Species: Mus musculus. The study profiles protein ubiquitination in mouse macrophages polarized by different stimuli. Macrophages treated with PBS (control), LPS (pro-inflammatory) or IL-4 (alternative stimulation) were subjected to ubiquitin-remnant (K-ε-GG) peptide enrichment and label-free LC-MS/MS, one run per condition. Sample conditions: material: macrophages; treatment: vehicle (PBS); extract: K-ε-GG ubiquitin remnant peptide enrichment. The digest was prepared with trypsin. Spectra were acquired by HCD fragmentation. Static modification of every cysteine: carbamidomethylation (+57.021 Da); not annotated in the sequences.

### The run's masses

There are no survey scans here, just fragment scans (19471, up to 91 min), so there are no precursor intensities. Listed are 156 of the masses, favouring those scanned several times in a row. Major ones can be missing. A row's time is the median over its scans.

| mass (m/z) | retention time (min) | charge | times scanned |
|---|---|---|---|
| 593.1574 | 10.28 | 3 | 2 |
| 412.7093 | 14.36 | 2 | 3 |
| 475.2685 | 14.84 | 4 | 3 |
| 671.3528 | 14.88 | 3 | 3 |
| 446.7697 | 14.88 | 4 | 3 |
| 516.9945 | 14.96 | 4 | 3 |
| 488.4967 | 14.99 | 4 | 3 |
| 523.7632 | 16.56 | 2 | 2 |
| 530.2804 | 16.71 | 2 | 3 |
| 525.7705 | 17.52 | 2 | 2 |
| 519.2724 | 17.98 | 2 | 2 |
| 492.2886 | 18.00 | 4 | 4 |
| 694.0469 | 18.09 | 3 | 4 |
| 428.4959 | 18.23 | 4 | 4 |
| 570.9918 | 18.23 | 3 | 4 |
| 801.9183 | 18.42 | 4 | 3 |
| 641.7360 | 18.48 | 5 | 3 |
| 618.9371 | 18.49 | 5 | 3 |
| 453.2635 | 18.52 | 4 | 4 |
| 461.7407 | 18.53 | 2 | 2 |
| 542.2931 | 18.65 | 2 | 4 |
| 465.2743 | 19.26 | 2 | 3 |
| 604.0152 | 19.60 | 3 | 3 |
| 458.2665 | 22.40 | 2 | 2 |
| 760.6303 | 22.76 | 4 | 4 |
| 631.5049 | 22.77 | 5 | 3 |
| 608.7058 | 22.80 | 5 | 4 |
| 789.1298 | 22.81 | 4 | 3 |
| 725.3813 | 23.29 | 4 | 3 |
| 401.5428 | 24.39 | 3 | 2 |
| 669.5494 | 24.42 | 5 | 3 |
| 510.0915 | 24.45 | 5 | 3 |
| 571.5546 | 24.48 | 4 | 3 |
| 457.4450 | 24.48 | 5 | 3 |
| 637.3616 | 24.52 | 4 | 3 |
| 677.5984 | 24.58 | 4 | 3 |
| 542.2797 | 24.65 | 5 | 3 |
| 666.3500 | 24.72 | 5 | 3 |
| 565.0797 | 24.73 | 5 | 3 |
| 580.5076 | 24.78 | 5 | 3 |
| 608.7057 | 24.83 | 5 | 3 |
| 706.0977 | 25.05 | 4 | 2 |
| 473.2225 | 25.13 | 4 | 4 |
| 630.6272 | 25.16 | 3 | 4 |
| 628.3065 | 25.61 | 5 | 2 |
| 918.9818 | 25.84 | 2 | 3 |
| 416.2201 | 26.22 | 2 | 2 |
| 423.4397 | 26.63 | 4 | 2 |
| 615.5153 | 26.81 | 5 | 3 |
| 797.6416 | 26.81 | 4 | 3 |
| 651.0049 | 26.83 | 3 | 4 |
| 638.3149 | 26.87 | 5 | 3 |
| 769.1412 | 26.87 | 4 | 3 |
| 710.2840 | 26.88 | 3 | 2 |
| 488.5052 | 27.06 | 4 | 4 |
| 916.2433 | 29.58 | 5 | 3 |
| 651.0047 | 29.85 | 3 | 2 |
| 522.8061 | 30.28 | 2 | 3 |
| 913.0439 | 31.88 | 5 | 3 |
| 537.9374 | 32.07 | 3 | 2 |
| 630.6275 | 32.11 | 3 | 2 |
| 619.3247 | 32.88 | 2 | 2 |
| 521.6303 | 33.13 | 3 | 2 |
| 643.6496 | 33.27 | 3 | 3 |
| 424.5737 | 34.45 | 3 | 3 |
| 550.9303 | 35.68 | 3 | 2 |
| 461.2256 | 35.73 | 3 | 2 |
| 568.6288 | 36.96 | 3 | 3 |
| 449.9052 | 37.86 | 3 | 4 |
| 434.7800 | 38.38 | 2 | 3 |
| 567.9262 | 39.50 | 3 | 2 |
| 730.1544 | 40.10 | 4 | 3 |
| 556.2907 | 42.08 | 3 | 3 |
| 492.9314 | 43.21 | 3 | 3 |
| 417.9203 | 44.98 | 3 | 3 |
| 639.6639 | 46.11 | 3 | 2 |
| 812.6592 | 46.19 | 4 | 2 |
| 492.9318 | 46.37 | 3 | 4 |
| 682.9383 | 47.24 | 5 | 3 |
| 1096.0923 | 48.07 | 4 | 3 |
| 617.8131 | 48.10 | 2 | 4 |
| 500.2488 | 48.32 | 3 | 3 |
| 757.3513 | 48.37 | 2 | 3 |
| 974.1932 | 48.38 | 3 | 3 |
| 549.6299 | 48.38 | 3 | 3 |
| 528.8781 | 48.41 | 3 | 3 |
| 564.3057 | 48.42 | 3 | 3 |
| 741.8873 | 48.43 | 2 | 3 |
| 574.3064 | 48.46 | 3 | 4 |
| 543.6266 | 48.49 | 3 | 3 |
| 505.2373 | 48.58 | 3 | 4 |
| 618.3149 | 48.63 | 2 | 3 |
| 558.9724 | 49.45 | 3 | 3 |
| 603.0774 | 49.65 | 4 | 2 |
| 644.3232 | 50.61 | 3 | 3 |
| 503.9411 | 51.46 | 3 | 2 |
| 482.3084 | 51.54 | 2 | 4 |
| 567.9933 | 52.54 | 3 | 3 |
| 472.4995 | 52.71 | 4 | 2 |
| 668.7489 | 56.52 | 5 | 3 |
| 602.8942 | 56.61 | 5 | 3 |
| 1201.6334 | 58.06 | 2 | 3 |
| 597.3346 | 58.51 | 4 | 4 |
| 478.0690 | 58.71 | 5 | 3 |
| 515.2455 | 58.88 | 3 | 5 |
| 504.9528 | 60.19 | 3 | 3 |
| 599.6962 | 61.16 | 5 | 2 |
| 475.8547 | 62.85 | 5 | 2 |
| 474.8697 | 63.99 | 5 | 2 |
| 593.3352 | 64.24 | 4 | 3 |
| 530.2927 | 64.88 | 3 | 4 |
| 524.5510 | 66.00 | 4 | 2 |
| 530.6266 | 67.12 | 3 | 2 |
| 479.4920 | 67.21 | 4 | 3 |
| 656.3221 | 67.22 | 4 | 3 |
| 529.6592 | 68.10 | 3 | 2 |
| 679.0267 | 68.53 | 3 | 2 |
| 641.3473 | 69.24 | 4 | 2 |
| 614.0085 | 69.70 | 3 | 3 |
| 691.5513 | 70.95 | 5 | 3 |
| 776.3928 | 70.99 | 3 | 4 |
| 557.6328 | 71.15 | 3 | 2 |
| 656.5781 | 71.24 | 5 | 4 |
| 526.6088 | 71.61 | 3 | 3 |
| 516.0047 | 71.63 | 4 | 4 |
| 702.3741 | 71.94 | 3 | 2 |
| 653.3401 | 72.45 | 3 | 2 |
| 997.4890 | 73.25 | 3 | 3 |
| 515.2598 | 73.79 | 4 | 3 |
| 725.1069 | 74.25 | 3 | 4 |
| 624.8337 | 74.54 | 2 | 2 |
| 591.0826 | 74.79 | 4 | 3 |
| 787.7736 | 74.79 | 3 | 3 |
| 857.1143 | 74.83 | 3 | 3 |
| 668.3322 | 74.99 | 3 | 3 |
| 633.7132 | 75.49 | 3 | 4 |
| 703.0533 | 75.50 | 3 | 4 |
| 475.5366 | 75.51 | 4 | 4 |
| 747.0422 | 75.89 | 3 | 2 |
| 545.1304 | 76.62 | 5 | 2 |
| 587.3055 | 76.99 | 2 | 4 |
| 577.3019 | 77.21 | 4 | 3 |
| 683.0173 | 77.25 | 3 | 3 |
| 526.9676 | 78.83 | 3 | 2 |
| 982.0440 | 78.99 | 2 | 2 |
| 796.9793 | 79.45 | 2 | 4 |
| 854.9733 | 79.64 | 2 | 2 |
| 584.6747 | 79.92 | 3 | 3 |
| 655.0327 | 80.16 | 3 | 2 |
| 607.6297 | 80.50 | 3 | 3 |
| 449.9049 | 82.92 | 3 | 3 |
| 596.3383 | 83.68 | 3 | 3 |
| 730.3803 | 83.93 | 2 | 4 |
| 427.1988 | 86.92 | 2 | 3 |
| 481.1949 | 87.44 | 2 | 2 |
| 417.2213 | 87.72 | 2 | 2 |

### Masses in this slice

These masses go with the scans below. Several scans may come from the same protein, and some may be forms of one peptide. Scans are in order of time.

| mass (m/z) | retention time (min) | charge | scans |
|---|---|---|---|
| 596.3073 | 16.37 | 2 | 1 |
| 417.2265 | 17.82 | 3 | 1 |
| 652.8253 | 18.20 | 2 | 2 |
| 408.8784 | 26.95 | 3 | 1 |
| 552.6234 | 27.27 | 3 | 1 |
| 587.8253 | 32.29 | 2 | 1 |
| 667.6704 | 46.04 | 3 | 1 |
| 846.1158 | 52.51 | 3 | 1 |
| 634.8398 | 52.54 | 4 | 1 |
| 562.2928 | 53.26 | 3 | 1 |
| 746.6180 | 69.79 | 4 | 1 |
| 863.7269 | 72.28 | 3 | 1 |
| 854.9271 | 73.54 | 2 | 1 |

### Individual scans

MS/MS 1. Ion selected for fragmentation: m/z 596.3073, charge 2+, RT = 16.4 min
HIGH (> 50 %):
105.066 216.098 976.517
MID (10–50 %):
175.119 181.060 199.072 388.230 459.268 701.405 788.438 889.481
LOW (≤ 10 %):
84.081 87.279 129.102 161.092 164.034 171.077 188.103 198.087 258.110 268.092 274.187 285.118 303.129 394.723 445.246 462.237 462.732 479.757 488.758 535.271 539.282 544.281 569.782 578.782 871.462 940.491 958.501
Fragment matches: y1 (175.119), y2 (274.187), y3 (388.230), y4 (459.268), y5 (701.405), y6 (788.438), y6 2+ (394.723), y7 (889.481), y7 2+ (445.246), y8 (976.517), y8 2+ (488.758), b2 (216.098), b3 (303.129), y8-H2O (958.501), y8-H2O 2+ (479.757), y9-NH3 2+ (544.281), b2-H2O (198.087), b2-NH3 (199.072), b3-H2O (285.118), a2 (188.103)
Peptide call: SQSTSK(gg)ANVR
P(correct): 0.99
Also possible: none

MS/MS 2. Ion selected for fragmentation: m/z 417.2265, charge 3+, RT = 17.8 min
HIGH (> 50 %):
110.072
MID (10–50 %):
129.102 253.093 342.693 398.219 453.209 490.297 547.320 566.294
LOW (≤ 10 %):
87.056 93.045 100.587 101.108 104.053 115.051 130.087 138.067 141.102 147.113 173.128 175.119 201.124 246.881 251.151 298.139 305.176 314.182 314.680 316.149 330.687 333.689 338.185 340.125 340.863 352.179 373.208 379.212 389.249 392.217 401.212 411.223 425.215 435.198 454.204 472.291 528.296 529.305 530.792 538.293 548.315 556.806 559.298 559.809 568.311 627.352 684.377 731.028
Fragment matches: y1 (147.113), y2 (389.249), y3 (490.297), y4 (547.320), y5 (684.377), y5 2+ (342.693), y9 2+ (556.806), b2 (253.093), b3 (340.125), b4 (453.209), b5 (566.294), b6 2+ (352.179), y1-H2O (129.102), y1-NH3 (130.087), y3-H2O (472.291), y4-H2O (529.305), y5-H2O 2+ (333.689), b4-H2O (435.198), a4 (425.215), precursor-H2O 3+ (411.223), int. SL-CO (173.128), int. SL (201.124), int. LH (251.151), int. DSL-H2O (298.139), int. DSL (316.149), int. GTK(gg) (401.212), imm(K) (101.108), imm(H) (110.072)
Peptide call: HDSLLHGTK(gg)K
P(correct): 0.99
Also possible: none

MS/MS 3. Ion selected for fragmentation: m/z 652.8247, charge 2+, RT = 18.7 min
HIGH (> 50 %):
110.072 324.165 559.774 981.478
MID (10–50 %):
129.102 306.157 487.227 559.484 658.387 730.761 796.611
Fragment matches: y5 (658.387), y7 (981.478), y8 2+ (559.774), b3 (324.165), b4 (487.227), y1-H2O (129.102), b3-H2O (306.157), imm(H) (110.072)
Peptide call: SVHYCPATK(gg)K
P(correct): 0.90
Also possible: none

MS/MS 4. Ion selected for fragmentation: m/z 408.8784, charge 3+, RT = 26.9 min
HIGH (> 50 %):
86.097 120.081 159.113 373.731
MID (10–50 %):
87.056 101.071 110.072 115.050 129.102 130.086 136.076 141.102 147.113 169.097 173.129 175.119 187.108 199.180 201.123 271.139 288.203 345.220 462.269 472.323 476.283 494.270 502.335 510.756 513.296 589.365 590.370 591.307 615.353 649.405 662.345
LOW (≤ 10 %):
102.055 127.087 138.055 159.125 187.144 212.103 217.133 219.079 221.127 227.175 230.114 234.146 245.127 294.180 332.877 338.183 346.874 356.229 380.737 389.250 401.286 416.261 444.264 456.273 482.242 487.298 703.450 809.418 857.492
Fragment matches: y1 (147.113), y2 (234.146), y3 (476.283), y4 (591.307), y5 (662.345), y6 (809.418), b2 (187.108), y1-H2O (129.102), y1-NH3 (130.086), y8-H2O 2+ (510.756), b2-H2O (169.097), a2 (159.113), imm(Q) (101.071), imm(F) (120.081)
Peptide call: SVQTFADK(gg)SK
P(correct): 0.99
Also possible: none

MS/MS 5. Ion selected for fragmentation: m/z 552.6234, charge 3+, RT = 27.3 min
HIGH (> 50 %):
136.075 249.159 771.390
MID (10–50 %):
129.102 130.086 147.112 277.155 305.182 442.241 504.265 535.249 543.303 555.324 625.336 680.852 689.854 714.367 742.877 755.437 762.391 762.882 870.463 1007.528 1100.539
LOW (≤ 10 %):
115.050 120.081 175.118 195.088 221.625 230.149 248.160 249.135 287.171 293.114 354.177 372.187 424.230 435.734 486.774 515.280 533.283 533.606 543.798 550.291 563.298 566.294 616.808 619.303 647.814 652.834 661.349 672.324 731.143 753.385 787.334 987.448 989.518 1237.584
Fragment matches: y1 (147.112), y2 (248.160), y3 (305.182), y4 (442.241), y4 2+ (221.625), y5 (555.324), y7 (755.437), y8 (870.463), y8 2+ (435.734), y9 (1007.528), y9 2+ (504.265), y10 2+ (625.336), y11 2+ (689.854), y12 2+ (771.390), b2 (277.155), b7 (987.448), b8 (1100.539), y1-H2O (129.102), y1-NH3 (130.086), y2-H2O (230.149), y3-H2O (287.171), y4-H2O (424.230), y9-H2O (989.518), y11-H2O 2+ (680.852), y12-H2O 2+ (762.391), y12-NH3 2+ (762.882), a2 (249.159), int. HG (195.088), int. YE (293.114), int. EK(gg)-H2O (354.177), int. EK(gg) (372.187), int. YEK(gg) (535.249), imm(Y) (136.075)
Peptide call: IYEK(gg)HDSLLHGTK at M+1
P(correct): 0.99
Also possible: none

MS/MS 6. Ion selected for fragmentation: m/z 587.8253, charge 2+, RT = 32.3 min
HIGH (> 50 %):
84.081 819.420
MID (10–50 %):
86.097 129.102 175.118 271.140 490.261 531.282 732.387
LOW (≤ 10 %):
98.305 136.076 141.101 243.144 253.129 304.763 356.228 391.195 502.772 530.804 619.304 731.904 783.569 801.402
Fragment matches: y1 (175.118), y3 (391.195), y4 (490.261), y5 (619.304), y6 (732.387), y7 (819.420), y8 2+ (531.282), b2 (356.228), y7-H2O (801.402), imm(L/I) (86.097)
Peptide call: LK(gg)SLEVSER
P(correct): 0.99
Also possible: none

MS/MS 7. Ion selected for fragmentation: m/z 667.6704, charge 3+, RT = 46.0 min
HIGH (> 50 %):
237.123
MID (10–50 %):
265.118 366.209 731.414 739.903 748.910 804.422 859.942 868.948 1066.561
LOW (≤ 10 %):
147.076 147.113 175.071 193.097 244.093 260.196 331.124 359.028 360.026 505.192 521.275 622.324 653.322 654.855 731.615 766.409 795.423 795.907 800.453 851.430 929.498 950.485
Fragment matches: y1 (147.113), y2 (260.196), y7 (800.453), y8 (929.498), y9 (1066.561), y10 2+ (654.855), y12 2+ (739.903), y13 2+ (804.422), y14 2+ (868.948), y15 2+ (950.485), b2 (265.118), y13-H2O 2+ (795.423), y13-NH3 2+ (795.907), y14-H2O 2+ (859.942), b4-H2O (505.192), a2 (237.123)
Peptide call: TYEEGLK(gg)HEANNLQLK
P(correct): 0.99
Also possible: none

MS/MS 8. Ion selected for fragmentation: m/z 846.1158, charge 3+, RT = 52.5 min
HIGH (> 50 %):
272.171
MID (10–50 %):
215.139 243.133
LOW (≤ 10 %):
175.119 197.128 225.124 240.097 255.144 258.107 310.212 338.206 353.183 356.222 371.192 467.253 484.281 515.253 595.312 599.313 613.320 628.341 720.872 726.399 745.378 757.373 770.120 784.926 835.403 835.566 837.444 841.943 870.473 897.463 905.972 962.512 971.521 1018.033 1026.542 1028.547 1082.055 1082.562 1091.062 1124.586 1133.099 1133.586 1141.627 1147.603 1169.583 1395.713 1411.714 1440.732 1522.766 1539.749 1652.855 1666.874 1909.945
Fragment matches: y1 (175.119), y2 (272.171), y4 (515.253), y5 (628.341), y6 (870.473), y7 (971.521), y8 (1028.547), y9 (1141.627), y12 (1440.732), y12 2+ (720.872), y13 2+ (784.926), y14 2+ (841.943), y15 2+ (905.972), y16 2+ (962.512), y17 2+ (1026.542), y18 2+ (1091.062), y19 2+ (1147.603), b2 (243.133), b3 (356.222), b5 (613.320), b6 (726.399), b12 (1395.713), b15 (1666.874), b19 2+ (1133.099), y2-NH3 (255.144), y9-NH3 (1124.586), y15-NH3 2+ (897.463), y17-NH3 2+ (1018.033), y18-H2O 2+ (1082.055), y18-NH3 2+ (1082.562), b2-H2O (225.124), b3-H2O (338.206), b4-H2O (467.253), b5-H2O (595.312), b7-NH3 (837.444), a2 (215.139), int. EQ-H2O (240.097), int. EQ (258.107), int. IEQ-H2O (353.183), int. IEQ (371.192), int. K(gg)LQD (599.313)
Peptide call: ELIEQLQNKPSDLGTK(gg)LQDPR
P(correct): 0.99
Also possible: none

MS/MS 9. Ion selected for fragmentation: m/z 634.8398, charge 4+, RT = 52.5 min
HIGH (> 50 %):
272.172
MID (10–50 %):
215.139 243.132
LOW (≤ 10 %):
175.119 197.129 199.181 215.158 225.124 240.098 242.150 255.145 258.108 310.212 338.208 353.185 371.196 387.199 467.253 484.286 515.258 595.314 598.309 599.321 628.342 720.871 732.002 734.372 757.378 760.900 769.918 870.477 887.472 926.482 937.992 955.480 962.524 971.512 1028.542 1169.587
Same neutral mass as scan 8, in a different charge state and at about the same time. Recurring here: scan 8's y1, y2, y4, y5, y6, y8, y12 2+ and y16 2+.
Fragment matches: y1 (175.119), y2 (272.172), y3 (387.199), y4 (515.258), y5 (628.342), y6 (870.477), y8 (1028.542), y12 2+ (720.871), y16 2+ (962.524), b2 (243.132), y2-NH3 (255.145), b2-H2O (225.124), b3-H2O (338.208), b4-H2O (467.253), b5-H2O (595.314), a2 (215.139), int. EQ-H2O (240.098), int. QL (242.150), int. EQ (258.108), int. K(gg)LQ (484.286)
Peptide call: ELIEQLQNKPSDLGTK(gg)LQDPR
P(correct): 0.99
Also possible: none

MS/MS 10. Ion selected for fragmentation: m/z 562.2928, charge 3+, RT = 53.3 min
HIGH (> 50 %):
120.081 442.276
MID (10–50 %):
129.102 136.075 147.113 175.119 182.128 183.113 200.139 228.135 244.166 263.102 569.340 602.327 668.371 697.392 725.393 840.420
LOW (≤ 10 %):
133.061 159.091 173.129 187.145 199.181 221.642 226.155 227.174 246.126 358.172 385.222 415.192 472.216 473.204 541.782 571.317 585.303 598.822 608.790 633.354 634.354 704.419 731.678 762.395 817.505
Fragment matches: y1 (175.119), y4 (442.276), y4 2+ (221.642), y5 (571.317), y6 (668.371), y7 (725.393), y8 (840.420), y9 2+ (541.782), b2 (228.135), b3-NH3 (358.172), b4-H2O (472.216), b4-NH3 (473.204), b5-H2O (585.303), a2 (200.139), int. FD (263.102), int. K(gg)DG (415.192), imm(F) (120.081)
Peptide call: QVFDLK(gg)DGPEPGLR
P(correct): 0.99
Also possible: none

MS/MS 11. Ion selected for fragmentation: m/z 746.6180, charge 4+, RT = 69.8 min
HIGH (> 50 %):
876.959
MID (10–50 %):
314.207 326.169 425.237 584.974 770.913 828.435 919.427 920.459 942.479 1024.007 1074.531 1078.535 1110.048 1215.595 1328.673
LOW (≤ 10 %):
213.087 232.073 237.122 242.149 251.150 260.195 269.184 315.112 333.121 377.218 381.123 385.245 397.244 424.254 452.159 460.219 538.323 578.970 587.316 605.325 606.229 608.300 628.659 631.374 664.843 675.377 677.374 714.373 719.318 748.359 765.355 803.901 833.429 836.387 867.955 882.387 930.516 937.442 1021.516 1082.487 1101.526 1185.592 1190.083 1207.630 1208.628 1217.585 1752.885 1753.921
Fragment matches: y2 (260.195), y4 (631.374), y6 (833.429), y7 (920.459), y8 (1021.516), y9 (1078.535), y10 (1215.595), y10 2+ (608.300), y11 (1328.673), y11 2+ (664.843), y12 2+ (714.373), y13 2+ (770.913), y14 2+ (828.435), y15 (1752.885), y15 2+ (876.959), y15 3+ (584.974), y16 2+ (942.479), y16 3+ (628.659), y17 2+ (1024.007), y18 2+ (1074.531), y19 2+ (1110.048), y20 2+ (1190.083), b3 (314.207), b4 (385.245), b6 (605.325), b7 (765.355), b8 (836.387), b9 (937.442), y15-H2O 2+ (867.955), y19-NH3 2+ (1101.526), b5-H2O (424.254), b6-H2O (587.316), b9-H2O (919.427), b10-H2O (1082.487), int. PD (213.087), int. CA (232.073), int. LAG (242.149), int. LH (251.150), int. CAT-H2O (315.112), int. PDL (326.169), int. CAT (333.121), int. GYC (381.123), int. PDLV (425.237), int. AGYC (452.159), int. PDLVL (538.323), int. PDLVLH (675.377)
Peptide call: SLLAGYCATYMPDLVLHGTSSDEK(gg)LK
P(correct): 0.99
Also possible: none

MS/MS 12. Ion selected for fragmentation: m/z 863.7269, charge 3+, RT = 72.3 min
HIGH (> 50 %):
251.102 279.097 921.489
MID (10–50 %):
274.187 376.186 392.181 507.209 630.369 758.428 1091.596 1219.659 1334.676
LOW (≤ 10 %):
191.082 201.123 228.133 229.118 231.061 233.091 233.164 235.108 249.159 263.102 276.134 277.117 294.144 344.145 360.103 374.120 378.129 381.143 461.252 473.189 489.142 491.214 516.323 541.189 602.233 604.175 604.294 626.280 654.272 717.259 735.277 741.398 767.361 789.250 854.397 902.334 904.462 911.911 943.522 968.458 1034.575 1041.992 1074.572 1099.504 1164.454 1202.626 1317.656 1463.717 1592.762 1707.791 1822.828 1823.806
Fragment matches: y2 (274.187), y3 (516.323), y4 (630.369), y5 (758.428), y6 (921.489), y6 2+ (461.252), y7 (1034.575), y8 (1091.596), y9 (1219.659), y10 (1334.676), y11 (1463.717), y12 (1592.762), y13 (1707.791), y13 2+ (854.397), y14 (1822.828), y14 2+ (911.911), y15 2+ (968.458), y16 2+ (1041.992), y17 2+ (1099.504), b2 (279.097), b3 (392.181), b4 (507.209), b5 (654.272), b6 (767.361), y5-NH3 (741.398), y6-NH3 (904.462), y8-NH3 (1074.572), y9-NH3 (1202.626), y10-NH3 (1317.656), a2 (251.102), a5 (626.280), int. LD-CO (201.123), int. LD (229.118), int. DD (231.061), int. DF-CO (235.108), int. DF (263.102), int. LDD (344.145), int. DDE (360.103), int. DEE (374.120), int. LDF (376.186), int. LDDE (473.189), int. DDEE (489.142), int. DFLD (491.214)
Peptide call: DYLDFLDDEEDQGIYQNK(gg)VR
P(correct): 0.99
Also possible: none

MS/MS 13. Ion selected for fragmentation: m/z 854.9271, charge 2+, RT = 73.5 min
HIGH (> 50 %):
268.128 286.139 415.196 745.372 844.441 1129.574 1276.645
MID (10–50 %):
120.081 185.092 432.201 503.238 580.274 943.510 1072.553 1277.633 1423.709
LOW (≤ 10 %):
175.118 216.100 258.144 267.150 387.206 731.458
Fragment matches: y1 (175.118), y3 (432.201), y4 (503.238), y5 (745.372), y6 (844.441), y7 (943.510), y8 (1072.553), y9 (1129.574), y10 (1276.645), y11 (1423.709), b2 (185.092), b3 (286.139), b5 (580.274), b3-H2O (268.128), b4-H2O (415.196), a3 (258.144), imm(F) (120.081)
Peptide call: (ac)-AATFFGEVVK(gg)APCR
P(correct): 0.99
Also possible: none

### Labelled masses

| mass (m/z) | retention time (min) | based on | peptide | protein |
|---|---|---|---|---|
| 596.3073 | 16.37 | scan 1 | SQSTSK(gg)ANVR | Fnip2 |
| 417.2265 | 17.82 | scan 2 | HDSLLHGTK(gg)K | Mcm3 |
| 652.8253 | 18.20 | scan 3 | SVHYCPATK(gg)K | Mcm3 |
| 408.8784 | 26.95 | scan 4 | SVQTFADK(gg)SK | Capzb (or a close relative) |
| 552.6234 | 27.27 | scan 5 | IYEK(gg)HDSLLHGTK at M+1 | Mcm3 |
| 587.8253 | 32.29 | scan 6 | LK(gg)SLEVSER | Prkar2b |
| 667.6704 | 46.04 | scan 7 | TYEEGLK(gg)HEANNLQLK | Stip1 |
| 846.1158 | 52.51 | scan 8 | ELIEQLQNKPSDLGTK(gg)LQDPR | Stip1 |
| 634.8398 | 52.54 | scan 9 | ELIEQLQNKPSDLGTK(gg)LQDPR | Stip1 |
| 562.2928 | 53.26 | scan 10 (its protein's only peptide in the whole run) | QVFDLK(gg)DGPEPGLR | Dgka (rests on one peptide) |
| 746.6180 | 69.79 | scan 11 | SLLAGYCATYMPDLVLHGTSSDEK(gg)LK | Fnip2 |
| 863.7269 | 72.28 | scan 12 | DYLDFLDDEEDQGIYQNK(gg)VR | Mcm3 |
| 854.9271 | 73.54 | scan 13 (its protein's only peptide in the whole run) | (ac)-AATFFGEVVK(gg)APCR | Psmg1 (rests on one peptide) |

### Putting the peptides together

- Scans 1 and 11: 2 peptides of Folliculin-interacting protein 2 (Fnip2, Q80TD3). These scans cover residues 926-935 and 940-965 of its 1108 residues.
- Scans 2, 3, 5 and 12: 4 peptides of DNA replication licensing factor MCM3 (Mcm3, P25206). These scans cover residues 18-37, 144-153 and 544-557 of its 812 residues.
- Scans 7, 8 and 9: 2 peptides of Stress-induced-phosphoprotein 1 (Stip1, Q60864). These scans cover residues 94-109 and 154-174 of its 543 residues.